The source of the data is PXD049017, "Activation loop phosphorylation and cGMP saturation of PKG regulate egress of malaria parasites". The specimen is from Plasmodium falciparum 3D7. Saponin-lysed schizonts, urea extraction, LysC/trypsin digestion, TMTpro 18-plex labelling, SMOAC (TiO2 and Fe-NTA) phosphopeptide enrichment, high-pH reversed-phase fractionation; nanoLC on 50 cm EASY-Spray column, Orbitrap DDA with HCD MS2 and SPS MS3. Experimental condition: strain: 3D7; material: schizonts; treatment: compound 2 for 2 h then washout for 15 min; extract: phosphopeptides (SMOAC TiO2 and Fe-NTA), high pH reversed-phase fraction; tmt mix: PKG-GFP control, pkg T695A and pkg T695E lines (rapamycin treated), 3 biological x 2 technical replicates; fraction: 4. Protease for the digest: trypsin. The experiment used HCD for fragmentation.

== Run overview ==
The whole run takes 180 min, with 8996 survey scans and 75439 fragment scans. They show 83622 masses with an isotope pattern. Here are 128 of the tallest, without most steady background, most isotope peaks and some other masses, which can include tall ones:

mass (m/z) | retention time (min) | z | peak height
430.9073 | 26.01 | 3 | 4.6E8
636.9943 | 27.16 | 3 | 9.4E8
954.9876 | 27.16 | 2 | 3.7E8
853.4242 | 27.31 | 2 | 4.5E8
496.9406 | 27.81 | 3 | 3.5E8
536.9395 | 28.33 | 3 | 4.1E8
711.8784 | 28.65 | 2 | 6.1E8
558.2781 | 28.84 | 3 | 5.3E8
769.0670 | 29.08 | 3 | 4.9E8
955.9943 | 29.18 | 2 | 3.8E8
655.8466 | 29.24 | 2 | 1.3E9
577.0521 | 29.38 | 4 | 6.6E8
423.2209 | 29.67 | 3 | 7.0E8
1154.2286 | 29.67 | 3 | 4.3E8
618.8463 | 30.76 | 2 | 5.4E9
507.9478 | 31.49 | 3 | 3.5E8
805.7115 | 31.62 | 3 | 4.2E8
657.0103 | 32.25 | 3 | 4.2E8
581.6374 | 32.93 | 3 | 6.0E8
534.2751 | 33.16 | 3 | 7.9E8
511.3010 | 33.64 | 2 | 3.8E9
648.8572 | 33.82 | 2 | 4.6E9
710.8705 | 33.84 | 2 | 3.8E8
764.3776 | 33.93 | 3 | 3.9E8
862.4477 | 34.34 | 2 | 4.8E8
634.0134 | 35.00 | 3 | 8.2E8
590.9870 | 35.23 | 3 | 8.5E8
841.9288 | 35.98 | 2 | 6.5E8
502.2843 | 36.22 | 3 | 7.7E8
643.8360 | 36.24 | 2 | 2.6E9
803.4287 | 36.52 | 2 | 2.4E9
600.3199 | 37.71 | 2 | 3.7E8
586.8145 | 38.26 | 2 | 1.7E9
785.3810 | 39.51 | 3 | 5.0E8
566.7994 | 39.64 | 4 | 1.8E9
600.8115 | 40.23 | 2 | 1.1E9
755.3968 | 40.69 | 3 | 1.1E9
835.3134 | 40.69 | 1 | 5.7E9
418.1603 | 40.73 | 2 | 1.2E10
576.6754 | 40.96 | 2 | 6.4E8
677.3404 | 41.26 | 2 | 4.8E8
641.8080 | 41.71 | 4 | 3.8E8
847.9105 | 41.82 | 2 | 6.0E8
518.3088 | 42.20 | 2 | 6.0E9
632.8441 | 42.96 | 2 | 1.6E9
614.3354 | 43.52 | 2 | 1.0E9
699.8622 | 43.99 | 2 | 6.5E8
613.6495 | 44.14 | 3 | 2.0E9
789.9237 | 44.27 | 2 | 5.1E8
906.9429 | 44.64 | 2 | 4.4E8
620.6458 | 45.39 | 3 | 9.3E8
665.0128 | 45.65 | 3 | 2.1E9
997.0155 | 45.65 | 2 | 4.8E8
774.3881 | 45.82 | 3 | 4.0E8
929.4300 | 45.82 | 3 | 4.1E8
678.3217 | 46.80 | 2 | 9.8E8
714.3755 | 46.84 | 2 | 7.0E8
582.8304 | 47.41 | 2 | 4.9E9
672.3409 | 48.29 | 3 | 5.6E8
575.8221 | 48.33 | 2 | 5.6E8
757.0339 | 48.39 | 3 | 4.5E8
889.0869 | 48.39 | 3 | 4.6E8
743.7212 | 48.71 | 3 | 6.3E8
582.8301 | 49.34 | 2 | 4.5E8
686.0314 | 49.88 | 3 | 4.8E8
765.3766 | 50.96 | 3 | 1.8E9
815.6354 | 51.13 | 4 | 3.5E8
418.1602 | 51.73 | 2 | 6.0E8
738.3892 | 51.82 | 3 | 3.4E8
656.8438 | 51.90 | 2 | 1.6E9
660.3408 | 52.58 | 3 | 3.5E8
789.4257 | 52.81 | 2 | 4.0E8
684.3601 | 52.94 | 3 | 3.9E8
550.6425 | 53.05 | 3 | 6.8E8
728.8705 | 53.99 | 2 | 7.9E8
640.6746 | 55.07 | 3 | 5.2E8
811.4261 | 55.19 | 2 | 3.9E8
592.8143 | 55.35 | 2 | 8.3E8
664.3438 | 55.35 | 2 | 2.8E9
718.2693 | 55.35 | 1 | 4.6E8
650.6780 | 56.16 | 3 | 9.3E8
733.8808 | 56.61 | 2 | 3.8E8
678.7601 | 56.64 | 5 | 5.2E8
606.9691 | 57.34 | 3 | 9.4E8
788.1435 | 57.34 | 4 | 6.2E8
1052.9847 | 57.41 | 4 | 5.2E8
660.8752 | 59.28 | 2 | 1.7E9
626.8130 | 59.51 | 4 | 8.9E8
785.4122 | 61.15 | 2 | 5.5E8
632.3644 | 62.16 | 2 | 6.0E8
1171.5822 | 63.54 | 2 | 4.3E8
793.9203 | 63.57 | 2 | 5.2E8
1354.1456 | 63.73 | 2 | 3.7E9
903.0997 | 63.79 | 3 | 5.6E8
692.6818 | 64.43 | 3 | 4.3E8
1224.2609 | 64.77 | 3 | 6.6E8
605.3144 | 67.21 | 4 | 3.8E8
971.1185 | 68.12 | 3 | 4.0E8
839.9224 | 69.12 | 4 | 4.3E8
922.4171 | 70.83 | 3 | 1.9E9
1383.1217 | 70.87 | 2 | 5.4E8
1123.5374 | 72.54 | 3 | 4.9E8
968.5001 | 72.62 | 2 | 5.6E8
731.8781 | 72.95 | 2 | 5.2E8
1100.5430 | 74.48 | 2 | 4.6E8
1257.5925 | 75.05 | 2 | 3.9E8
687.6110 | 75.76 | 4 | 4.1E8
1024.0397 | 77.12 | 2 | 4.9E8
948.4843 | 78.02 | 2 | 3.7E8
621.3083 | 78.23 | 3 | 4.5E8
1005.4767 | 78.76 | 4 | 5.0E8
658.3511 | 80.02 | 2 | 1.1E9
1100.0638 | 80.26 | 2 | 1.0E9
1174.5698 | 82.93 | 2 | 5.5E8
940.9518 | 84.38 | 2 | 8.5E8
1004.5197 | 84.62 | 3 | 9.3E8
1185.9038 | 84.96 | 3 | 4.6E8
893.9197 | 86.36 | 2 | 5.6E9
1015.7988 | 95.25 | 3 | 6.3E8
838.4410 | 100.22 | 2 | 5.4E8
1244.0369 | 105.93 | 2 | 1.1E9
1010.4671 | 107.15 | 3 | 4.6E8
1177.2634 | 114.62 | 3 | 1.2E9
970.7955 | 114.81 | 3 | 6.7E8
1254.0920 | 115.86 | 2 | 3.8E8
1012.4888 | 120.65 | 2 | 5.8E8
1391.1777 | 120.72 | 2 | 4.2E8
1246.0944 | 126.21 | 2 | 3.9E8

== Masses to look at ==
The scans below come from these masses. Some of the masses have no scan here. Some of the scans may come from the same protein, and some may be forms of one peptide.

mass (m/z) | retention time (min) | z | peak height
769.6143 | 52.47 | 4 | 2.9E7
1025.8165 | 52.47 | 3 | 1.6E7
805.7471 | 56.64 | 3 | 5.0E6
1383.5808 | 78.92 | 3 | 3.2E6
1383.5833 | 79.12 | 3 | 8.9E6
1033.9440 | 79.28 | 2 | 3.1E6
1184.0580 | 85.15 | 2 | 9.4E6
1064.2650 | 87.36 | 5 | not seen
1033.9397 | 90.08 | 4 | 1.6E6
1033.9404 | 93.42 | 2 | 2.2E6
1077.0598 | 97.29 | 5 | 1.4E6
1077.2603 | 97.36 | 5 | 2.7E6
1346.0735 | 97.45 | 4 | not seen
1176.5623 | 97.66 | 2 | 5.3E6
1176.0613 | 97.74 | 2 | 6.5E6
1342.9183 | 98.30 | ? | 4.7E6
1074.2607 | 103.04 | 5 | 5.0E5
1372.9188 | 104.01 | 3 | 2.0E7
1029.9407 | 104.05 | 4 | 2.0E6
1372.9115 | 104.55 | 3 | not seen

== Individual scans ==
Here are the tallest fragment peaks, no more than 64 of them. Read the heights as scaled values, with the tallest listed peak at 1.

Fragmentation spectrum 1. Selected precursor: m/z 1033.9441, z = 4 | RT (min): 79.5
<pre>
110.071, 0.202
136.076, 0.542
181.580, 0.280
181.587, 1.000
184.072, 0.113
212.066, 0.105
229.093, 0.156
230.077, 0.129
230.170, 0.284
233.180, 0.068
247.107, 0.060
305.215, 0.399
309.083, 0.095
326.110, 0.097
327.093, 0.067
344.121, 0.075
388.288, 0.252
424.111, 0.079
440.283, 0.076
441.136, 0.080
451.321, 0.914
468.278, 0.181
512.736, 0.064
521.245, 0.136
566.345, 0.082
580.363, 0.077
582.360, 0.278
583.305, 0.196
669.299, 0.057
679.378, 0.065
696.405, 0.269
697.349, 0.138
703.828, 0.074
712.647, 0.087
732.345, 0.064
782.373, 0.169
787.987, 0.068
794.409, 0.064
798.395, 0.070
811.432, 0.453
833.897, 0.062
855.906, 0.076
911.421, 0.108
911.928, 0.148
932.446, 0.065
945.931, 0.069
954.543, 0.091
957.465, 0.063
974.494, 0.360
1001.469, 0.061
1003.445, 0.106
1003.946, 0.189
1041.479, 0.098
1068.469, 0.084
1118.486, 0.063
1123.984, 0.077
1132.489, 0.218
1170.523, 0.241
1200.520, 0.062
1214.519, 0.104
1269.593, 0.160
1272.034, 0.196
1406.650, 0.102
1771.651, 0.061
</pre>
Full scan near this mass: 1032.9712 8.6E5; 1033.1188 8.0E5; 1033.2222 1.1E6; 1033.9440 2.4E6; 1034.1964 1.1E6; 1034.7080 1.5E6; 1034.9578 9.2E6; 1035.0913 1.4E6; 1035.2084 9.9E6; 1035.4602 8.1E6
Proposed peptide: [TMTpro]-YDNTNEEVHGM[Oxidation]FQS[Phospho]DEEYDNNNLYDNMK[TMTpro] - 0.80 or [TMTpro]-YDNTNEEVHGM[Oxidation]FQSDEEY[Phospho]DNNNLYDNMK[TMTpro] - 0.15
Protein: Uncharacterized protein (PF3D7_0529400.1, A0A143ZXE1)
Annotation (first sequence): 451.321 y1 +K[TMTpro]; 582.360 y2 +M; 696.405 y3 +N; 811.432 y4 +D; 974.494 y5 +Y; 468.278 b1 +[TMTpro]-Y; 583.305 b2 +D; 697.349 b3 +N; 798.395 b4 +T; 1041.479 b6 +NE; 1170.523 b7 +E; 1269.593 b8 +V; 1406.650 b9 +H; 703.828 b9++; 732.345 b10++ +G; 679.378 y3-NH3; 794.409 y4-NH3; 957.465 y5-NH3; 440.283 a1; 229.093 int. NN; 230.077 int. DN; 344.121 int. DNN; 110.071 Imm-H; 136.076 Imm-Y; 305.215 cleaved tag

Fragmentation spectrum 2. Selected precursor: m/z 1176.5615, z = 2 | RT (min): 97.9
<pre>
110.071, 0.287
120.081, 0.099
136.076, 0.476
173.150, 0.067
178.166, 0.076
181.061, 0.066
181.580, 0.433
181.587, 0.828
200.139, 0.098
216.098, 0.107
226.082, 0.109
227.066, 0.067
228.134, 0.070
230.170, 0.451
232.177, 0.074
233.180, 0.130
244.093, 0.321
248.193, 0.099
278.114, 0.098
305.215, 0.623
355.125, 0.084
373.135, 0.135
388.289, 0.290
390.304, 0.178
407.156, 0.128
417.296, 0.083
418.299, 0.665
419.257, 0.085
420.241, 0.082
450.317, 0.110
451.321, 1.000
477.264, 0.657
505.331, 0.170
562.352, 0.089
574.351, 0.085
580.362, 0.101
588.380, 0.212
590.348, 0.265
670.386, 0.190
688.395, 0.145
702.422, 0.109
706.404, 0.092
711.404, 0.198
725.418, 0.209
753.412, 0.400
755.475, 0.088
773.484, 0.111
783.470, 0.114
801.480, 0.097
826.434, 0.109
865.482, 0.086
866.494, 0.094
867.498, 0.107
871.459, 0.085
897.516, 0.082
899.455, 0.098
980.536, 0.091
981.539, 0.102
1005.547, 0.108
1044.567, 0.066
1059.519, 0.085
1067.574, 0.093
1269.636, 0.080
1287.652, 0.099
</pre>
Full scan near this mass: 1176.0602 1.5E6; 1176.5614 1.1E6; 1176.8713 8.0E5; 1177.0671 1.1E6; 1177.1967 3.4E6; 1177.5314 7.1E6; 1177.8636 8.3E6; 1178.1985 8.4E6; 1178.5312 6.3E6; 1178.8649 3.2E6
Proposed peptide: [TMTpro]-GDLYLNSQYS[Phospho]DMEK[TMTpro] via the M+1 peak - 0.85 or [TMTpro]-GDLYLNSQY[Phospho]SDMEK[TMTpro] via the M+1 peak - 0.05 or [TMTpro]-GDLYLNS[Phospho]QYSDMEK[TMTpro] via the M+1 peak - 0.05
Protein: Uncharacterized protein (PF3D7_0529400.1, A0A143ZXE1)
Annotation (first sequence): 451.321 y1 +K[TMTpro]; 580.362 y2 +E; 711.404 y3 +M; 826.434 y4 +D; 477.264 b2 +[TMTpro]-GD; 590.348 b3 +L; 753.412 b4 +Y; 866.494 b5 +L; 980.536 b6 +N; 1067.574 b7 +S; 562.352 a3; 725.418 a4; 136.076 Imm-Y; 305.215 cleaved tag; 867.498 b5 13C; 981.539 b6 13C

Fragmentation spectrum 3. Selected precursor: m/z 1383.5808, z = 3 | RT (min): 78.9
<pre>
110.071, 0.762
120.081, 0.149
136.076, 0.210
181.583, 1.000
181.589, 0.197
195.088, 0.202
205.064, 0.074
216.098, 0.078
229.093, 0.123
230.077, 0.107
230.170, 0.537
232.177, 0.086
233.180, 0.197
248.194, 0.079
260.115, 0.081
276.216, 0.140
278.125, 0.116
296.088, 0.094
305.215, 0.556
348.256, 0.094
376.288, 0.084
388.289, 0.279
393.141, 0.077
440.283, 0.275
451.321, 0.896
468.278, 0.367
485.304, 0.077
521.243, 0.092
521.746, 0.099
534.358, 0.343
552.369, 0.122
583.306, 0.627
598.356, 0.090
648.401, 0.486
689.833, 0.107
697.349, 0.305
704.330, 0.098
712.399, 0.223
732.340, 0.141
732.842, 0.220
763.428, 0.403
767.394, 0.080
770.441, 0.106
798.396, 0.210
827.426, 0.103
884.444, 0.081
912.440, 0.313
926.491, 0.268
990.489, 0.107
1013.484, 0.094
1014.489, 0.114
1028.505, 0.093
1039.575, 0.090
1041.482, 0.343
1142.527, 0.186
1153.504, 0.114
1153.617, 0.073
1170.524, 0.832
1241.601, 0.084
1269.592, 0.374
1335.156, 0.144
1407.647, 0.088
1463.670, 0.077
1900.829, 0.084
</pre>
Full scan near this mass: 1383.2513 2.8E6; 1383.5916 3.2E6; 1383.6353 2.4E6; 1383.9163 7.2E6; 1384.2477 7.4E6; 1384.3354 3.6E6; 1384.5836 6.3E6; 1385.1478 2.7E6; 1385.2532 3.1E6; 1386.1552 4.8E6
Proposed peptide: [TMTpro]-YDNTNEEVHGM[Oxidation]FQS[Phospho]DEEYDNNNLYDNM[Oxidation]K[TMTpro] - 0.75 or [TMTpro]-YDNTNEEVHGM[Oxidation]FQSDEEY[Phospho]DNNNLYDNM[Oxidation]K[TMTpro] - 0.20
Protein: Uncharacterized protein (PF3D7_0529400.1, A0A143ZXE1)
Annotation (first sequence): 451.321 y1 +K[TMTpro]; 598.356 y2 +M[Oxidation]; 712.399 y3 +N; 827.426 y4 +D; 990.489 y5 +Y; 468.278 b1 +[TMTpro]-Y; 583.306 b2 +D; 697.349 b3 +N; 798.396 b4 +T; 912.440 b5 +N; 1041.482 b6 +E; 1170.524 b7 +E; 1269.592 b8 +V; 1463.670 b10 +HG; 732.340 b10++; 534.358 y2-CH4SO; 648.401 y3-CH4SO; 763.428 y4-CH4SO; 926.491 y5-CH4SO; 1039.575 y6-CH4SO; 1153.617 y7-CH4SO; 1153.504 b7-NH3; 440.283 a1; 884.444 a5; 1013.484 a6; 1142.527 a7; 1241.601 a8; 195.088 int. HG; 205.064 int. GM[Oxidation]; 216.098 int. NT; 229.093 int. NN; 230.077 int. DN; 393.141 int. YDN; 110.071 Imm-H; 120.081 Imm-F; 136.076 Imm-Y; 305.215 cleaved tag; 732.842 b10++ 13C; 1014.489 a6 13C

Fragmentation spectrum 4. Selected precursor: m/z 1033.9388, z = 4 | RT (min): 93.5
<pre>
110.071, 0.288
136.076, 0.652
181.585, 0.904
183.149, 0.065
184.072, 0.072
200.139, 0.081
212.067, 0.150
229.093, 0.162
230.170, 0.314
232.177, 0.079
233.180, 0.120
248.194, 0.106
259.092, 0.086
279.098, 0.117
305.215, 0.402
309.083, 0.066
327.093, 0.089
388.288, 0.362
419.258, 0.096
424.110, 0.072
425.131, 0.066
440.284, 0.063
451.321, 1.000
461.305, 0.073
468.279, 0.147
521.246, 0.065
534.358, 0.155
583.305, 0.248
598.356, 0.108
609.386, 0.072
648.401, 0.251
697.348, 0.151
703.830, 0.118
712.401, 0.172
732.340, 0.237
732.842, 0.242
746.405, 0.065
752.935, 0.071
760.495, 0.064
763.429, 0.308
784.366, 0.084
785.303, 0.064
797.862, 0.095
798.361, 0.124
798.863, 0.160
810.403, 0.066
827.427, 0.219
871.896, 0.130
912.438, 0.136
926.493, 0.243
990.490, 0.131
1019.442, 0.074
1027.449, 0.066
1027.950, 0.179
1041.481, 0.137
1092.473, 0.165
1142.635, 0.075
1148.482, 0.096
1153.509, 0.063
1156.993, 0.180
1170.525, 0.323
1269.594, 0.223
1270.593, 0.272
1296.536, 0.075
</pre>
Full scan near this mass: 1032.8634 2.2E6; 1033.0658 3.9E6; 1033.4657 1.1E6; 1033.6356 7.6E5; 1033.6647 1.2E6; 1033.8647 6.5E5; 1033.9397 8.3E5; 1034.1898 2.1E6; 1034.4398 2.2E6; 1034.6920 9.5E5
Proposed peptide: [TMTpro]-YDNTNEEVHGMFQS[Phospho]DEEYDNNNLYDNM[Oxidation]K[TMTpro] - 0.95
Protein: Uncharacterized protein (PF3D7_0529400.1, A0A143ZXE1)
Annotation: 451.321 y1 +K[TMTpro]; 598.356 y2 +M[Oxidation]; 712.401 y3 +N; 827.427 y4 +D; 990.490 y5 +Y; 468.279 b1 +[TMTpro]-Y; 583.305 b2 +D; 697.348 b3 +N; 912.438 b5 +TN; 1041.481 b6 +E; 1170.525 b7 +E; 1269.594 b8 +V; 703.830 b9++ +H; 732.340 b10++ +G; 797.862 b11++ +M; 534.358 y2-CH4SO; 648.401 y3-CH4SO; 763.429 y4-CH4SO; 810.403 y4-NH3; 926.493 y5-CH4SO; 1153.509 b7-NH3; 1027.449 b15-H3PO4++; 440.284 a1; 229.093 int. NN; 259.092 int. EE; 279.098 int. YD; 110.071 Imm-H; 136.076 Imm-Y; 305.215 cleaved tag; 732.842 b10++ 13C; 798.361 b11++ 13C; 798.863 b11++ 13C2; 1270.593 b8 13C

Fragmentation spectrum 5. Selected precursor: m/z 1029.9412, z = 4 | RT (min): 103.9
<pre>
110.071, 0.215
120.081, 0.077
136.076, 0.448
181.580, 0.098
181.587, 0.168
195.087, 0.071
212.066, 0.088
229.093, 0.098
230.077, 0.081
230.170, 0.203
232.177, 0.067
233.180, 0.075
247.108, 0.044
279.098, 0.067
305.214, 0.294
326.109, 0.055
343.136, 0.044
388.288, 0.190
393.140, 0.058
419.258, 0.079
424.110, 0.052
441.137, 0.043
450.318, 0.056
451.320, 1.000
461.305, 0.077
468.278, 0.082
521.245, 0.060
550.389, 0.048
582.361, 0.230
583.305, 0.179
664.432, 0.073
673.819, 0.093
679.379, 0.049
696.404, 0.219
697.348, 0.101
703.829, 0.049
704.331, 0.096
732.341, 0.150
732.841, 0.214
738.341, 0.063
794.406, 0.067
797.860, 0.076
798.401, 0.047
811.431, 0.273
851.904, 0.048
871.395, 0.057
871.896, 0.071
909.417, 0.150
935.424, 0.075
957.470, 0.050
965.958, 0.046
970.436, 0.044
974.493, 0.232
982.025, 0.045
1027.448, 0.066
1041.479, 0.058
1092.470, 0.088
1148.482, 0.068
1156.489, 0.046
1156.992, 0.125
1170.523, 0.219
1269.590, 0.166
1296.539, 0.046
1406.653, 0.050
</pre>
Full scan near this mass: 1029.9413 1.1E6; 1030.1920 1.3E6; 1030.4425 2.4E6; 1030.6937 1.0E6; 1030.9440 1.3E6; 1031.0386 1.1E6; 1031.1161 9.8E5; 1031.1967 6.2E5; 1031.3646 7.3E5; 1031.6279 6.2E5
Compared with scan 4, this peptide measures about 15.99 Da lighter. The peaks in common include that scan's b3, b6, b7, b8, b9++, b10++, b11++ and y1. Shifted by that mass: that scan's y2 to 582.361, y3 to 696.404, y4 to 811.431, y5 to 974.493.
Proposed peptide: [TMTpro]-YDNTNEEVHGMFQS[Phospho]DEEYDNNNLYDNMK[TMTpro] - 0.95
Protein: Uncharacterized protein (PF3D7_0529400.1, A0A143ZXE1)
Annotation: 451.320 y1 +K[TMTpro]; 582.361 y2 +M; 696.404 y3 +N; 811.431 y4 +D; 974.493 y5 +Y; 468.278 b1 +[TMTpro]-Y; 583.305 b2 +D; 697.348 b3 +N; 798.401 b4 +T; 1041.479 b6 +NE; 1170.523 b7 +E; 1269.590 b8 +V; 1406.653 b9 +H; 703.829 b9++; 732.341 b10++ +G; 797.860 b11++ +M; 871.395 b12++ +F; 935.424 b13++ +Q; 679.379 y3-NH3; 794.406 y4-NH3; 957.470 y5-NH3; 1027.448 b15-H3PO4++; 1156.489 b17-H3PO4++; 195.087 int. HG; 229.093 int. NN; 230.077 int. DN; 279.098 int. YD; 343.136 int. NNN; 393.140 int. YDN; 110.071 Imm-H; 120.081 Imm-F; 136.076 Imm-Y; 305.214 cleaved tag; 732.841 b10++ 13C; 871.896 b12++ 13C

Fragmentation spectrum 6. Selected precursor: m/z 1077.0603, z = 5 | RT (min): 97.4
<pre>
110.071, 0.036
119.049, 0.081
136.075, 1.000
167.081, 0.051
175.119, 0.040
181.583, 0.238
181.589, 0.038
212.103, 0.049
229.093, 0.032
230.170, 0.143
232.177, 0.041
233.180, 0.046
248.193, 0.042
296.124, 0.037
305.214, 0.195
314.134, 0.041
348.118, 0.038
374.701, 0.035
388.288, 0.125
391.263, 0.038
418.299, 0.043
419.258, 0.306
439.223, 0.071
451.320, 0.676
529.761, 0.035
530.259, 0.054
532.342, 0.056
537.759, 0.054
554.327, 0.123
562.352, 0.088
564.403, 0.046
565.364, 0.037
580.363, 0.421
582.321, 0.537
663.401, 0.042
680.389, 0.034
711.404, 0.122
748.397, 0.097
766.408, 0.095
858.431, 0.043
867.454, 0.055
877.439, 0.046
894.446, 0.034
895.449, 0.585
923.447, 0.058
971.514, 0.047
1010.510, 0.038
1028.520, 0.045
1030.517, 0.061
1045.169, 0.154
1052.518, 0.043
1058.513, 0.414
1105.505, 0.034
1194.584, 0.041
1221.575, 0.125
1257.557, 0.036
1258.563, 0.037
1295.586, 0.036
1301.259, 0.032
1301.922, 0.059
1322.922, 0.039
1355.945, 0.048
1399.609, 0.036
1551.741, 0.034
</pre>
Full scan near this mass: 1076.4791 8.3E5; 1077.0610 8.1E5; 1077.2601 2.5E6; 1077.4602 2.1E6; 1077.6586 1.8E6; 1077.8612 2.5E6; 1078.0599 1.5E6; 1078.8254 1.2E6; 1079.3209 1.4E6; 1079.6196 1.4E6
Proposed peptide: [TMTpro]-NYPSEYYPNMDNTPDRHDAYDGYRGDLYLNS[Phospho]QYS[Phospho]DM[Oxidation]EK[TMTpro] - 0.25 or [TMTpro]-NYPSEYYPNM[Oxidation]DNTPDRHDAY[Phospho]DGY[Phospho]RGDLYLNSQYSDMEK[TMTpro] - 0.10 or [TMTpro]-NYPSEYYPNMDNT[Phospho]PDRHDAYDGYRGDLYLNSQYS[Phospho]DM[Oxidation]EK[TMTpro] - 0.10 or [TMTpro]-NYPSEYYPNMDNTPDRHDAY[Phospho]DGYRGDLYLNSQYS[Phospho]DM[Oxidation]EK[TMTpro] - 0.10 or none of these - 0.45
Protein: Uncharacterized protein (PF3D7_0529400.1, A0A143ZXE1), if the peptide is right
Annotation (first sequence): 451.320 y1 +K[TMTpro]; 580.363 y2 +E; 419.258 b1 +[TMTpro]-N; 582.321 b2 +Y; 766.408 b4 +PS; 895.449 b5 +E; 1058.513 b6 +Y; 1221.575 b7 +Y; 1257.557 b18++; 562.352 y2-H2O; 663.401 y3-CH4SO; 537.759 y6-H3PO4++; 748.397 b4-H2O; 877.439 b5-H2O; 391.263 a1; 554.327 a2; 867.454 a5; 1030.517 a6; 212.103 int. PN; 296.124 int. PSE-H2O; 314.134 int. PSE; 110.071 Imm-H; 136.075 Imm-Y; 305.214 cleaved tag

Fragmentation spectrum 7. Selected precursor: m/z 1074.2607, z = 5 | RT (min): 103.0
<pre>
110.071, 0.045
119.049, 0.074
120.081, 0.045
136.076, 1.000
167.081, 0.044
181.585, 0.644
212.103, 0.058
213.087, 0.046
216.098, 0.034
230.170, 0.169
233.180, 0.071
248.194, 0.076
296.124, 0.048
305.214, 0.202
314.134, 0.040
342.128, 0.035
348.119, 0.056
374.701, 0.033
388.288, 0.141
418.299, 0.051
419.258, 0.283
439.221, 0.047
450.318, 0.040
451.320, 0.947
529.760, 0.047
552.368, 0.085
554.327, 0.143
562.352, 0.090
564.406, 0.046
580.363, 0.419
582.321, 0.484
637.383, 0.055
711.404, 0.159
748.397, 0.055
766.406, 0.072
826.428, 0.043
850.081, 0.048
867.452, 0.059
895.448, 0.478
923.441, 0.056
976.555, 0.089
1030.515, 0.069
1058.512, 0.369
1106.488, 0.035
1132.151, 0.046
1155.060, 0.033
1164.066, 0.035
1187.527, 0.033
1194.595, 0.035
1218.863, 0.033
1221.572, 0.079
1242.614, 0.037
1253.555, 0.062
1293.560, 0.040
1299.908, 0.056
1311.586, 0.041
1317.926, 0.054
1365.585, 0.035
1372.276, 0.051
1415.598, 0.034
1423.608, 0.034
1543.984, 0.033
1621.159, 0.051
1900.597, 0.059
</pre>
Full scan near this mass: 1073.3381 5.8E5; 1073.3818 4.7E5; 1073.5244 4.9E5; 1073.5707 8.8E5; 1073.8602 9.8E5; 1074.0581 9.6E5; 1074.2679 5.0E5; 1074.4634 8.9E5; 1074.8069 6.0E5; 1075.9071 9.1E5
Proposed peptide: [TMTpro]-NYPSEYYPNMDNT[Phospho]PDRHDAYDGYRGDLYLNSQYS[Phospho]DMEK[TMTpro] via the M+2 peak - 0.20 or [TMTpro]-NYPSEYYPNMDNT[Phospho]PDRHDAYDGYRGDLYLNS[Phospho]QYSDMEK[TMTpro] via the M+2 peak - 0.15 or [TMTpro]-NYPSEYYPNMDNTPDRHDAYDGYRGDLYLNS[Phospho]QYS[Phospho]DMEK[TMTpro] via the M+2 peak - 0.05 or [TMTpro]-NYPSEYYPNMDNT[Phospho]PDRHDAYDGYRGDLYLNSQY[Phospho]SDMEK[TMTpro] via the M+2 peak - 0.05 or none of these - 0.55
Protein: Uncharacterized protein (PF3D7_0529400.1, A0A143ZXE1), if the peptide is right
Annotation (first sequence): 451.320 y1 +K[TMTpro]; 580.363 y2 +E; 711.404 y3 +M; 826.428 y4 +D; 419.258 b1 +[TMTpro]-N; 582.321 b2 +Y; 766.406 b4 +PS; 895.448 b5 +E; 1058.512 b6 +Y; 1221.572 b7 +Y; 562.352 y2-H2O; 529.760 y6-H3PO4++; 748.397 b4-H2O; 1365.585 b20-H3PO4++; 554.327 a2; 867.452 a5; 1030.515 a6; 212.103 int. PN; 213.087 int. PD; 216.098 int. SQ; 296.124 int. PSE-H2O; 314.134 int. PSE; 110.071 Imm-H; 136.076 Imm-Y; 305.214 cleaved tag

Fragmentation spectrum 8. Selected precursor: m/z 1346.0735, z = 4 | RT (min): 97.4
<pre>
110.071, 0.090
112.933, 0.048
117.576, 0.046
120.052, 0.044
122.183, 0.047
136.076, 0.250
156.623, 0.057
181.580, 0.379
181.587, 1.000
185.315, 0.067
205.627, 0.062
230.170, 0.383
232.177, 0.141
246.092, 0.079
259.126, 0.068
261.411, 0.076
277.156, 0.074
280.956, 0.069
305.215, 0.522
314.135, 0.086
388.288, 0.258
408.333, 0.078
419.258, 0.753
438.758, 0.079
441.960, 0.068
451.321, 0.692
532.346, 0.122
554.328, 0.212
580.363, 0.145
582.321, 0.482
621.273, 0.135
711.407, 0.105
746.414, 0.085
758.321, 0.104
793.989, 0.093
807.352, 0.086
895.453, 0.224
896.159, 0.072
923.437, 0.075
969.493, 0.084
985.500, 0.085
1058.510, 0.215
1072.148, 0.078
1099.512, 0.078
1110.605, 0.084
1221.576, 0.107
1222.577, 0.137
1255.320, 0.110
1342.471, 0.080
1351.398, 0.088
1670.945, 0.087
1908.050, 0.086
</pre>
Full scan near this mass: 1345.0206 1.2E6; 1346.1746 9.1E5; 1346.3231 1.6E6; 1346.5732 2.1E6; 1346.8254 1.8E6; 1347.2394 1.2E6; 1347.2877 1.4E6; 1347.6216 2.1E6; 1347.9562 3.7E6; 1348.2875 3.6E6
Proposed peptide: [TMTpro]-NYPSEYYPNM[Oxidation]DNT[Phospho]PDRHDAYDGYRGDLYLNSQYS[Phospho]DMEK[TMTpro] - 0.15 or [TMTpro]-NYPSEYYPNM[Oxidation]DNT[Phospho]PDRHDAYDGYRGDLYLNS[Phospho]QYSDMEK[TMTpro] - 0.10 or [TMTpro]-NYPSEYYPNM[Oxidation]DNTPDRHDAYDGYRGDLYLNS[Phospho]QYS[Phospho]DMEK[TMTpro] - 0.05 or none of these - 0.70
Protein: Uncharacterized protein (PF3D7_0529400.1, A0A143ZXE1), if the peptide is right
Annotation (first sequence): 451.321 y1 +K[TMTpro]; 580.363 y2 +E; 711.407 y3 +M; 419.258 b1 +[TMTpro]-N; 582.321 b2 +Y; 895.453 b5 +PSE; 1058.510 b6 +Y; 1221.576 b7 +Y; 554.328 a2; 314.135 int. PSE; 621.273 int. PDRHD; 110.071 Imm-H; 136.076 Imm-Y; 305.215 cleaved tag; 1222.577 b7 13C

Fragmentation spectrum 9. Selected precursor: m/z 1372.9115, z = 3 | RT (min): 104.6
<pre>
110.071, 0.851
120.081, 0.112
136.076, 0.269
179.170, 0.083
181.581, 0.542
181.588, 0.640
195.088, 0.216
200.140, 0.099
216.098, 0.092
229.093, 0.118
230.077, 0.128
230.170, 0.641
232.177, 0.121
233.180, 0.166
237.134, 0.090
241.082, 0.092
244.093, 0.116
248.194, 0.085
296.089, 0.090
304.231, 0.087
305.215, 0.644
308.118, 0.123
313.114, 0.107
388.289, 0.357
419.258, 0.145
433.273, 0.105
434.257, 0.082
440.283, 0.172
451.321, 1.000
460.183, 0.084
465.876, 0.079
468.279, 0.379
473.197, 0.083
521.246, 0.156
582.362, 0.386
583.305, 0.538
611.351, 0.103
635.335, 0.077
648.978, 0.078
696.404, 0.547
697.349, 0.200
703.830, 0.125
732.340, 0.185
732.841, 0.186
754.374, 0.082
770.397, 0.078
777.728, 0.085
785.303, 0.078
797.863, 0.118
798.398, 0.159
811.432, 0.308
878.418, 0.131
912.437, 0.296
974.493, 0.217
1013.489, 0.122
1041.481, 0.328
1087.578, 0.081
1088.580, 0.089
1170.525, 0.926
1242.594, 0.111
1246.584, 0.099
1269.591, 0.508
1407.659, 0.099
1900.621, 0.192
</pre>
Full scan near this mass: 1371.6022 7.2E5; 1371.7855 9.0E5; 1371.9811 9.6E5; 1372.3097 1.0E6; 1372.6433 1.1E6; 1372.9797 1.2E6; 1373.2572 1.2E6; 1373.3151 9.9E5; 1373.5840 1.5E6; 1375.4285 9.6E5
The same neutral mass as scan 5, at another charge. Recurring here: that scan's b9++, b10++, b11++, y1, y2, y3, y4 and y5.
Proposed peptide: [TMTpro]-YDNTNEEVHGMFQS[Phospho]DEEYDNNNLYDNMK[TMTpro] - 0.70 or [TMTpro]-YDNTNEEVHGMFQSDEEY[Phospho]DNNNLYDNMK[TMTpro] - 0.20
Protein: Uncharacterized protein (PF3D7_0529400.1, A0A143ZXE1)
Annotation (first sequence): 451.321 y1 +K[TMTpro]; 582.362 y2 +M; 696.404 y3 +N; 811.432 y4 +D; 974.493 y5 +Y; 1087.578 y6 +L; 468.279 b1 +[TMTpro]-Y; 583.305 b2 +D; 697.349 b3 +N; 798.398 b4 +T; 912.437 b5 +N; 1041.481 b6 +E; 1170.525 b7 +E; 1269.591 b8 +V; 703.830 b9++ +H; 732.340 b10++ +G; 797.863 b11++ +M; 440.283 a1; 770.397 a4; 1013.489 a6; 195.088 int. HG; 216.098 int. NT; 229.093 int. NN; 230.077 int. DN; 237.134 int. VH; 244.093 int. NE; 473.197 int. HGMF; 110.071 Imm-H; 120.081 Imm-F; 136.076 Imm-Y; 305.215 cleaved tag; 732.841 b10++ 13C; 1088.580 y6 13C

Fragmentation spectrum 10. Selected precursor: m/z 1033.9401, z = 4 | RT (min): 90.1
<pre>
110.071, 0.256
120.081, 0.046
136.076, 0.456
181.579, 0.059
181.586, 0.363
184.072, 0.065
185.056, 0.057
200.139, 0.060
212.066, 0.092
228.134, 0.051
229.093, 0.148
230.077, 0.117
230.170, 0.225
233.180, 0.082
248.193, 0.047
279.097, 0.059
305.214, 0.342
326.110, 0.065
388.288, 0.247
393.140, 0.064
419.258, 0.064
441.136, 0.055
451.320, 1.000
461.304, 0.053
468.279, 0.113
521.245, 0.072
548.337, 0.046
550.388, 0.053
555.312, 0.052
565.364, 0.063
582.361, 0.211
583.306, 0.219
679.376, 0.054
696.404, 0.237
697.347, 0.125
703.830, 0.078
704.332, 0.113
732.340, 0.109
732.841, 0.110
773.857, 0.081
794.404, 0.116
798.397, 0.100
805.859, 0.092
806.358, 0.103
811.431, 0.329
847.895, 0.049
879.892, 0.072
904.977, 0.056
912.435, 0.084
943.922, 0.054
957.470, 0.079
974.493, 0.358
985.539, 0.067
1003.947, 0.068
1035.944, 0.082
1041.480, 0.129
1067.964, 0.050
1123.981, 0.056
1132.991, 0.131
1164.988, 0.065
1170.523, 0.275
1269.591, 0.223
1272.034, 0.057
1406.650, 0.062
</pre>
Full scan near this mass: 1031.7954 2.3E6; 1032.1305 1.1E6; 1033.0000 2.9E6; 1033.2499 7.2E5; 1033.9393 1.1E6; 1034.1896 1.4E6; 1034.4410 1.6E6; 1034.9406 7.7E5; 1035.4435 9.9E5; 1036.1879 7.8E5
Same precursor as scan 4, but 3 min earlier. A modification may sit on another residue here, which would move the fragments between the two sites. Shared peaks include that scan's b3, b5, b6, b7, b8, b9++, b10++ and y1.
Proposed peptide: [TMTpro]-YDNTNEEVHGM[Oxidation]FQS[Phospho]DEEYDNNNLYDNMK[TMTpro] - 0.85 or [TMTpro]-YDNTNEEVHGM[Oxidation]FQSDEEY[Phospho]DNNNLYDNMK[TMTpro] - 0.15
Protein: Uncharacterized protein (PF3D7_0529400.1, A0A143ZXE1)
Annotation (first sequence): 451.320 y1 +K[TMTpro]; 582.361 y2 +M; 696.404 y3 +N; 811.431 y4 +D; 974.493 y5 +Y; 468.279 b1 +[TMTpro]-Y; 583.306 b2 +D; 697.347 b3 +N; 798.397 b4 +T; 912.435 b5 +N; 1041.480 b6 +E; 1170.523 b7 +E; 1269.591 b8 +V; 1406.650 b9 +H; 703.830 b9++; 732.340 b10++ +G; 805.859 b11++ +M[Oxidation]; 679.376 y3-NH3; 794.404 y4-NH3; 957.470 y5-NH3; 555.312 a2; 200.139 int. NL-CO; 228.134 int. NL; 229.093 int. NN; 230.077 int. DN; 279.097 int. YD; 393.140 int. YDN; 110.071 Imm-H; 120.081 Imm-F; 136.076 Imm-Y; 305.214 cleaved tag; 704.332 b9++ 13C; 732.841 b10++ 13C; 806.358 b11++ 13C

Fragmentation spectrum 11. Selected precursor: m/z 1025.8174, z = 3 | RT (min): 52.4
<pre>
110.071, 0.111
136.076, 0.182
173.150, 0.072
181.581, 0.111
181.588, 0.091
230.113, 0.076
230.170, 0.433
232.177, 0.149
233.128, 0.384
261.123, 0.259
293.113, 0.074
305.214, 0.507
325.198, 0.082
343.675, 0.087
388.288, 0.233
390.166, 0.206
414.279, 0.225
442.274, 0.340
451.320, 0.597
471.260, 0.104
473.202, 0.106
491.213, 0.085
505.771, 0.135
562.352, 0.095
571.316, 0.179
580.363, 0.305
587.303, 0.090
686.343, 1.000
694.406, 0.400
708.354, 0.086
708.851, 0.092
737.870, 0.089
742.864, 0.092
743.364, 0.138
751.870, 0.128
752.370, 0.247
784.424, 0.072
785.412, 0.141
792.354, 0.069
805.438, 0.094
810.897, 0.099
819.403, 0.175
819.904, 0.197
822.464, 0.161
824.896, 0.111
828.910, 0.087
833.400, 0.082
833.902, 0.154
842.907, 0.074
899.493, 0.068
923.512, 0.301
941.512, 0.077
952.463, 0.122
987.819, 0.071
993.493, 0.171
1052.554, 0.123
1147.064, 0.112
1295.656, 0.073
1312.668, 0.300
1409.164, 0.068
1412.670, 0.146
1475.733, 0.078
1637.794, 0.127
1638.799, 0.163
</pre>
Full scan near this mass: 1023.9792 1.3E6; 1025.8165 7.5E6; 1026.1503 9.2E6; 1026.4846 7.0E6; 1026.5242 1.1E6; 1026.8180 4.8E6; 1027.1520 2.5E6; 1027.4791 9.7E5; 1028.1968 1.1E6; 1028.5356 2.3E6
Proposed peptide: [TMTpro]-HEDVRS[Phospho]YQNSYPYETQNEK[TMTpro] - 0.99
Protein: Uncharacterized protein (PF3D7_0529400.1, A0A143ZXE1)
Annotation: 451.320 y1 +K[TMTpro]; 580.363 y2 +E; 694.406 y3 +N; 822.464 y4 +Q; 923.512 y5 +T; 1052.554 y6 +E; 1312.668 y8 +PY; 1475.733 y9 +Y; 442.274 b1 +[TMTpro]-H; 571.316 b2 +E; 686.343 b3 +D; 343.675 b3++; 785.412 b4 +V; 941.512 b5 +R; 471.260 b5++; 562.352 y2-H2O; 805.438 y4-NH3; 1295.656 y8-NH3; 505.771 b6-H3PO4++; 587.303 b7-H3PO4++; 708.354 b9-H3PO4++; 751.870 b10-H3PO4++; 833.400 b11-H3PO4++; 414.279 a1; 230.113 int. TQ; 233.128 int. YP-CO; 261.123 int. YP; 293.113 int. YE; 390.166 int. PYE; 473.202 int. ETQN; 491.213 int. PYET; 110.071 Imm-H; 136.076 Imm-Y; 305.214 cleaved tag; 708.851 b9-H3PO4++ 13C; 833.902 b11-H3PO4++ 13C

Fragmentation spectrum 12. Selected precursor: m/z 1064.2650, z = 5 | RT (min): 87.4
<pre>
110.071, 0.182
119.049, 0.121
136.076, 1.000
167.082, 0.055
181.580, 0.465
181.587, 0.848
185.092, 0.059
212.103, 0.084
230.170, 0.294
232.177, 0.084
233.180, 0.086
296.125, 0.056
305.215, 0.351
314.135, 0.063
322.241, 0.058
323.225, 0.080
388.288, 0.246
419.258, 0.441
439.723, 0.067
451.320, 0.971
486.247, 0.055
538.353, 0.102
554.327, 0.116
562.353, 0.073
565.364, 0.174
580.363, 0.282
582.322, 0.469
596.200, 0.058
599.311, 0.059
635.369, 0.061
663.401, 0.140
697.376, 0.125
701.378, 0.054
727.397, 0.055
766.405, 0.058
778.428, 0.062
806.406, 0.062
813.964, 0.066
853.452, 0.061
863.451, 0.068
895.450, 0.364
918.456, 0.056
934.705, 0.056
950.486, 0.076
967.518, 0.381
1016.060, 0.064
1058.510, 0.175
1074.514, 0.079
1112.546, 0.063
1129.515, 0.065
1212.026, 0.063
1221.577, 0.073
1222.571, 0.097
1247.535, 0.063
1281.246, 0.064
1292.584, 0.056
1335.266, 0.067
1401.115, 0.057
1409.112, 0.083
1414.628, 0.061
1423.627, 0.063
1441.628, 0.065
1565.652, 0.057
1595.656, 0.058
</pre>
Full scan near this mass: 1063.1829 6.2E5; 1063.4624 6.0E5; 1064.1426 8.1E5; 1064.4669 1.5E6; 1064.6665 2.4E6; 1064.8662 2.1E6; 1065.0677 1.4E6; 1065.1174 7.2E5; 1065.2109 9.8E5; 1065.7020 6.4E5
Proposed peptide: [TMTpro]-NYPSEYYPNM[Oxidation]DNTPDRHDAYDGYRGDLYLNSQYS[Phospho]DM[Oxidation]EK[TMTpro] - 0.55 or [TMTpro]-NYPSEYYPNM[Oxidation]DNT[Phospho]PDRHDAYDGYRGDLYLNSQYSDM[Oxidation]EK[TMTpro] - 0.15 or [TMTpro]-NYPSEYYPNM[Oxidation]DNTPDRHDAYDGYRGDLYLNS[Phospho]QYSDM[Oxidation]EK[TMTpro] - 0.10 or none of these - 0.20
Protein: Uncharacterized protein (PF3D7_0529400.1, A0A143ZXE1)
Annotation (first sequence): 451.320 y1 +K[TMTpro]; 580.363 y2 +E; 727.397 y3 +M[Oxidation]; 419.258 b1 +[TMTpro]-N; 582.322 b2 +Y; 766.405 b4 +PS; 895.450 b5 +E; 1058.510 b6 +Y; 1221.577 b7 +Y; 562.353 y2-H2O; 663.401 y3-CH4SO; 778.428 y4-CH4SO; 1074.514 y6-H3PO4; 554.327 a2; 167.082 int. PS-H2O; 185.092 int. PS; 212.103 int. PN; 296.125 int. PSE-H2O; 314.135 int. PSE; 110.071 Imm-H; 136.076 Imm-Y; 305.215 cleaved tag; 1222.571 b7 13C

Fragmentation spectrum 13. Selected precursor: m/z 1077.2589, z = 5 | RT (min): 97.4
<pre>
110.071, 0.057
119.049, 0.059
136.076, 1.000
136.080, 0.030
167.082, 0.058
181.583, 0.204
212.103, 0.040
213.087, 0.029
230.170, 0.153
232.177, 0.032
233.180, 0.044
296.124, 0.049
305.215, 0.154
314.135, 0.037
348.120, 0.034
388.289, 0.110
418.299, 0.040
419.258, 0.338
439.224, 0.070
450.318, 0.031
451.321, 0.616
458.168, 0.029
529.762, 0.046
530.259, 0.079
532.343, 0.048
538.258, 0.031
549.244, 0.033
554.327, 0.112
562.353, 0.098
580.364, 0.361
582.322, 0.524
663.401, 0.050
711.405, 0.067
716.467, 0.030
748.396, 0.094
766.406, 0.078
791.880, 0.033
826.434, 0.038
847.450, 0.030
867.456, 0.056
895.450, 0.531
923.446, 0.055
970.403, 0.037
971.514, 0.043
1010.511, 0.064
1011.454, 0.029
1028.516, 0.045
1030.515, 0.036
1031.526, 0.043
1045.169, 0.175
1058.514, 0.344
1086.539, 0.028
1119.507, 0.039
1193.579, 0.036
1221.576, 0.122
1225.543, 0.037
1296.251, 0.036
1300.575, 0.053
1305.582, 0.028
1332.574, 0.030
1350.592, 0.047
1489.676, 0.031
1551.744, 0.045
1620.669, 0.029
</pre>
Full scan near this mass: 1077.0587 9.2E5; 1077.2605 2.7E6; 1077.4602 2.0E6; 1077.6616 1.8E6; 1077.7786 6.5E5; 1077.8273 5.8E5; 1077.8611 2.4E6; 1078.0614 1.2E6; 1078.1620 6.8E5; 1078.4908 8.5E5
Proposed peptide: [TMTpro]-NYPSEYYPNM[Oxidation]DNT[Phospho]PDRHDAYDGYRGDLYLNSQYS[Phospho]DMEK[TMTpro] via the M+1 peak - 0.15 or [TMTpro]-NYPSEYYPNM[Oxidation]DNT[Phospho]PDRHDAYDGYRGDLYLNS[Phospho]QYSDMEK[TMTpro] via the M+1 peak - 0.15 or [TMTpro]-NYPSEYYPNM[Oxidation]DNTPDRHDAYDGYRGDLYLNS[Phospho]QYS[Phospho]DMEK[TMTpro] via the M+1 peak - 0.10 or [TMTpro]-NYPSEYYPNM[Oxidation]DNT[Phospho]PDRHDAY[Phospho]DGYRGDLYLNSQYSDMEK[TMTpro] via the M+1 peak - 0.05 or none of these - 0.55
Protein: Uncharacterized protein (PF3D7_0529400.1, A0A143ZXE1), if the peptide is right
Annotation (first sequence): 451.321 y1 +K[TMTpro]; 580.364 y2 +E; 711.405 y3 +M; 826.434 y4 +D; 419.258 b1 +[TMTpro]-N; 582.322 b2 +Y; 766.406 b4 +PS; 895.450 b5 +E; 1058.514 b6 +Y; 1221.576 b7 +Y; 562.353 y2-H2O; 529.762 y6-H3PO4++; 748.396 b4-H2O; 554.327 a2; 867.456 a5; 1030.515 a6; 1193.579 a7; 212.103 int. PN; 213.087 int. PD; 296.124 int. PSE-H2O; 314.135 int. PSE; 110.071 Imm-H; 136.076 Imm-Y; 305.215 cleaved tag; 530.259 y6-H3PO4++ 13C; 1031.526 a6 13C

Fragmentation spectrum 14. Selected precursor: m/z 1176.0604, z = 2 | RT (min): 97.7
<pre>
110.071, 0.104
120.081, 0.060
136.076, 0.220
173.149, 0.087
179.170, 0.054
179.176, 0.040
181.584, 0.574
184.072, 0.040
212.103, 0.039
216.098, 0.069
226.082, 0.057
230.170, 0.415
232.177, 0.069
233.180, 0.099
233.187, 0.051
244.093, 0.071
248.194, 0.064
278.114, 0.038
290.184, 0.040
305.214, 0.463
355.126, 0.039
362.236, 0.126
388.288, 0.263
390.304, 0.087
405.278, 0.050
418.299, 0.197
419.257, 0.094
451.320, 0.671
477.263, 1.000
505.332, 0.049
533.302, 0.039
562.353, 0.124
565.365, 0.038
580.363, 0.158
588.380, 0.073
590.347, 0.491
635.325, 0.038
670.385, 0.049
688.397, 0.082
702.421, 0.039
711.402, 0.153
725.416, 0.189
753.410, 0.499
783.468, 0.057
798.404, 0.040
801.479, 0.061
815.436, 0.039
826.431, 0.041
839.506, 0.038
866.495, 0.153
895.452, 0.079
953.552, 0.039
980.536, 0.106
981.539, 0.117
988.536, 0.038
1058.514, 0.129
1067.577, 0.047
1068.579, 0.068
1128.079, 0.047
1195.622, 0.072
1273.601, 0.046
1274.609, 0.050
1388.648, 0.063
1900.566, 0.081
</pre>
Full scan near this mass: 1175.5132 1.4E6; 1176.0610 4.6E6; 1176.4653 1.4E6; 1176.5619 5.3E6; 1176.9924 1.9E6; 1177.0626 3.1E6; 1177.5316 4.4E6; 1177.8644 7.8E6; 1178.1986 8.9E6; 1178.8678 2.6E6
Proposed peptide: [TMTpro]-GDLYLNSQYS[Phospho]DMEK[TMTpro] - 0.99
Protein: Uncharacterized protein (PF3D7_0529400.1, A0A143ZXE1)
Annotation: 451.320 y1 +K[TMTpro]; 580.363 y2 +E; 711.402 y3 +M; 826.431 y4 +D; 362.236 b1 +[TMTpro]-G; 477.263 b2 +D; 590.347 b3 +L; 753.410 b4 +Y; 866.495 b5 +L; 980.536 b6 +N; 1067.577 b7 +S; 1195.622 b8 +Q; 895.452 y5-H3PO4; 1058.514 y6-H3PO4; 1273.601 y8-H3PO4; 562.353 a3; 725.416 a4; 216.098 int. SQ; 136.076 Imm-Y; 305.214 cleaved tag; 981.539 b6 13C; 1274.609 y8-H3PO4 13C

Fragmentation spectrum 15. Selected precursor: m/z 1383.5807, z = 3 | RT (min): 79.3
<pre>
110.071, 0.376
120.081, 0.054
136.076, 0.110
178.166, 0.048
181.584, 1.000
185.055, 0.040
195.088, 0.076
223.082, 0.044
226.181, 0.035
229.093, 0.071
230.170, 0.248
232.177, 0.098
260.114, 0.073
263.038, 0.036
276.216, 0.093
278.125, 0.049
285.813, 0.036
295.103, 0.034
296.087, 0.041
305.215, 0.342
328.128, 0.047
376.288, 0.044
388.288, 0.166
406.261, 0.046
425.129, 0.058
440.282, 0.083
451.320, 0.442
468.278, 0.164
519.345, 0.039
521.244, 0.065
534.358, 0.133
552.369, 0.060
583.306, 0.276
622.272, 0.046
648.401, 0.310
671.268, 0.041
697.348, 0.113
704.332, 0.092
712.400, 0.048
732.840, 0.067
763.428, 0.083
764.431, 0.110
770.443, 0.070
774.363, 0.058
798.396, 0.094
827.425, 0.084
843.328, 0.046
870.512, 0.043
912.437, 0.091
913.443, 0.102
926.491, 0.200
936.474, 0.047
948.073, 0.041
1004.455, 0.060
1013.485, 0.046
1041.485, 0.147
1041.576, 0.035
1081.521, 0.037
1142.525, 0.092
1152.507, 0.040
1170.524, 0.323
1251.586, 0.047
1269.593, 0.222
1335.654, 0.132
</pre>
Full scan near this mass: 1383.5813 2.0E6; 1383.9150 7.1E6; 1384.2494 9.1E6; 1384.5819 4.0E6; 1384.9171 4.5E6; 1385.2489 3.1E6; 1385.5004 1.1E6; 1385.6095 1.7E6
Compared with scan 10, the neutral mass is about 15.99 Da heavier. Recurring here: scan 10's b2, b3, b4, b5, b6, b7, b8 and y1. Shifted by that mass: that scan's y3 to 712.400, y4 to 827.425.
Proposed peptide: [TMTpro]-YDNTNEEVHGM[Oxidation]FQS[Phospho]DEEYDNNNLYDNM[Oxidation]K[TMTpro] - 0.50 or [TMTpro]-YDNTNEEVHGM[Oxidation]FQSDEEYDNNNLY[Phospho]DNM[Oxidation]K[TMTpro] - 0.20 or [TMTpro]-YDNTNEEVHGM[Oxidation]FQSDEEY[Phospho]DNNNLYDNM[Oxidation]K[TMTpro] - 0.15
Protein: Uncharacterized protein (PF3D7_0529400.1, A0A143ZXE1)
Annotation (first sequence): 451.320 y1 +K[TMTpro]; 712.400 y3 +NM[Oxidation]; 827.425 y4 +D; 468.278 b1 +[TMTpro]-Y; 583.306 b2 +D; 697.348 b3 +N; 798.396 b4 +T; 912.437 b5 +N; 1041.485 b6 +E; 1170.524 b7 +E; 1269.593 b8 +V; 534.358 y2-CH4SO; 648.401 y3-CH4SO; 763.428 y4-CH4SO; 926.491 y5-CH4SO; 1152.507 b7-H2O; 1251.586 b8-H2O; 440.282 a1; 1013.485 a6; 1142.525 a7; 110.071 Imm-H; 120.081 Imm-F; 136.076 Imm-Y; 305.215 cleaved tag; 913.443 b5 13C

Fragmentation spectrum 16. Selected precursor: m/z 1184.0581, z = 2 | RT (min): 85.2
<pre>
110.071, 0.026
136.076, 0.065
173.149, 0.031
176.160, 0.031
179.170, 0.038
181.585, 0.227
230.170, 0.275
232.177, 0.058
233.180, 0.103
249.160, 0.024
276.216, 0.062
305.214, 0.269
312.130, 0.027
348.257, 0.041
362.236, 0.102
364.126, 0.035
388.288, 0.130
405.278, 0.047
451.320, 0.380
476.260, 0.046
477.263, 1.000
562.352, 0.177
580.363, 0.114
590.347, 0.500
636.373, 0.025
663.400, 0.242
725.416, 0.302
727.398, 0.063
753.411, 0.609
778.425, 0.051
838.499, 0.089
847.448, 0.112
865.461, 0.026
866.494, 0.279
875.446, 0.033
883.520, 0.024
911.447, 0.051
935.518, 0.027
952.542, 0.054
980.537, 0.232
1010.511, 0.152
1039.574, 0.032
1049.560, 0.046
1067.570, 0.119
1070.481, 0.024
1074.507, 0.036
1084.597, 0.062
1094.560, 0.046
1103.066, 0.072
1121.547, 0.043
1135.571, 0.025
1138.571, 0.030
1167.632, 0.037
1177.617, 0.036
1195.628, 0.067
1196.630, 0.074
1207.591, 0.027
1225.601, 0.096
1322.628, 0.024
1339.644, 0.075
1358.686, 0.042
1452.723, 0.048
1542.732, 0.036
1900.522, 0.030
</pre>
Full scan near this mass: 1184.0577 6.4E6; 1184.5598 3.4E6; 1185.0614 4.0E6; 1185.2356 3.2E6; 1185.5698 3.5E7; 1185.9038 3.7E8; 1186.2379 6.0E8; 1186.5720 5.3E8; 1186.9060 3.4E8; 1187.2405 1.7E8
Compared with scan 14, the neutral mass is about 16.00 Da heavier. Shared peaks include that scan's b3, b4, b5, b6, b7, b8, y1 and y2. Moved by the same mass: that scan's y3 to 727.398.
Proposed peptide: [TMTpro]-GDLYLNSQYS[Phospho]DM[Oxidation]EK[TMTpro] - 0.99
Protein: Uncharacterized protein (PF3D7_0529400.1, A0A143ZXE1)
Annotation: 451.320 y1 +K[TMTpro]; 580.363 y2 +E; 727.398 y3 +M[Oxidation]; 362.236 b1 +[TMTpro]-G; 477.263 b2 +D; 590.347 b3 +L; 753.411 b4 +Y; 866.494 b5 +L; 980.537 b6 +N; 1067.570 b7 +S; 1195.628 b8 +Q; 1358.686 b9 +Y; 663.400 y3-CH4SO; 778.425 y4-CH4SO; 911.447 y5-H3PO4; 1074.507 y6-H3PO4; 1049.560 b7-H2O; 1177.617 b8-H2O; 1542.732 b11-H3PO4; 562.352 a3; 725.416 a4; 838.499 a5; 952.542 a6; 1039.574 a7; 1167.632 a8; 136.076 Imm-Y; 305.214 cleaved tag; 1196.630 b8 13C

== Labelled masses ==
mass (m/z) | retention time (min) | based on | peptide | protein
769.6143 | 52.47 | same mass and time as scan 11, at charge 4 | [TMTpro]-HEDVRS[Phospho]YQNSYPYETQNEK[TMTpro] | Uncharacterized protein (A0A143ZXE1)
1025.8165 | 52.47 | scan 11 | [TMTpro]-HEDVRS[Phospho]YQNSYPYETQNEK[TMTpro] | Uncharacterized protein (A0A143ZXE1)
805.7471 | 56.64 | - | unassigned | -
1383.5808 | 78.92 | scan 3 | [TMTpro]-YDNTNEEVHGM[Oxidation]FQS[Phospho]DEEYDNNNLYDNM[Oxidation]K[TMTpro] (site uncertain) | Uncharacterized protein (A0A143ZXE1)
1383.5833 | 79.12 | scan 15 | [TMTpro]-YDNTNEEVHGM[Oxidation]FQS[Phospho]DEEYDNNNLYDNM[Oxidation]K[TMTpro] (site uncertain) | Uncharacterized protein (A0A143ZXE1)
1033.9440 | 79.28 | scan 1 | [TMTpro]-YDNTNEEVHGM[Oxidation]FQS[Phospho]DEEYDNNNLYDNMK[TMTpro] (site uncertain) | Uncharacterized protein (A0A143ZXE1)
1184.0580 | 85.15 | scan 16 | [TMTpro]-GDLYLNSQYS[Phospho]DM[Oxidation]EK[TMTpro] | Uncharacterized protein (A0A143ZXE1)
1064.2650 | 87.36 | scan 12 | [TMTpro]-NYPSEYYPNM[Oxidation]DNTPDRHDAYDGYRGDLYLNSQYS[Phospho]DM[Oxidation]EK[TMTpro] (site uncertain) | Uncharacterized protein (A0A143ZXE1)
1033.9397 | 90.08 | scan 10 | [TMTpro]-YDNTNEEVHGM[Oxidation]FQS[Phospho]DEEYDNNNLYDNMK[TMTpro] (site uncertain) | Uncharacterized protein (A0A143ZXE1)
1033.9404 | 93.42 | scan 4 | [TMTpro]-YDNTNEEVHGMFQS[Phospho]DEEYDNNNLYDNM[Oxidation]K[TMTpro] | Uncharacterized protein (A0A143ZXE1)
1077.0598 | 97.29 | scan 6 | [TMTpro]-NYPSEYYPNMDNTPDRHDAYDGYRGDLYLNS[Phospho]QYS[Phospho]DM[Oxidation]EK[TMTpro] (only a guess) | Uncharacterized protein (A0A143ZXE1), if the peptide is right
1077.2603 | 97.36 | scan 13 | [TMTpro]-NYPSEYYPNM[Oxidation]DNT[Phospho]PDRHDAYDGYRGDLYLNSQYS[Phospho]DMEK[TMTpro] via the M+1 peak (only a guess) | Uncharacterized protein (A0A143ZXE1), if the peptide is right
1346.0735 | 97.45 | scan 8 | [TMTpro]-NYPSEYYPNM[Oxidation]DNT[Phospho]PDRHDAYDGYRGDLYLNSQYS[Phospho]DMEK[TMTpro] (only a guess) | Uncharacterized protein (A0A143ZXE1), if the peptide is right
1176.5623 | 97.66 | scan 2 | [TMTpro]-GDLYLNSQYS[Phospho]DMEK[TMTpro] via the M+1 peak (site uncertain) | Uncharacterized protein (A0A143ZXE1)
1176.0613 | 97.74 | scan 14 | [TMTpro]-GDLYLNSQYS[Phospho]DMEK[TMTpro] | Uncharacterized protein (A0A143ZXE1)
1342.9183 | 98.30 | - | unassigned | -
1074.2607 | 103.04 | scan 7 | [TMTpro]-NYPSEYYPNMDNT[Phospho]PDRHDAYDGYRGDLYLNSQYS[Phospho]DMEK[TMTpro] via the M+2 peak (only a guess) | Uncharacterized protein (A0A143ZXE1), if the peptide is right
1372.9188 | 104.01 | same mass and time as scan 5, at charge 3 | [TMTpro]-YDNTNEEVHGMFQS[Phospho]DEEYDNNNLYDNMK[TMTpro] | Uncharacterized protein (A0A143ZXE1)
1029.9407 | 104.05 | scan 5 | [TMTpro]-YDNTNEEVHGMFQS[Phospho]DEEYDNNNLYDNMK[TMTpro] | Uncharacterized protein (A0A143ZXE1)
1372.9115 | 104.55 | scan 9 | [TMTpro]-YDNTNEEVHGMFQS[Phospho]DEEYDNNNLYDNMK[TMTpro] (site uncertain) | Uncharacterized protein (A0A143ZXE1)

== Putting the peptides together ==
- Scans 1, 2, 3, 4, 5, 9, 10, 11, 12, 14, 15 and 16: 4 peptides of Uncharacterized protein (PF3D7_0529400.1, A0A143ZXE1). These scans cover residues 777-804 and 864-920 of its 1582 residues. Scans 6, 7, 8 and 13 may belong here too.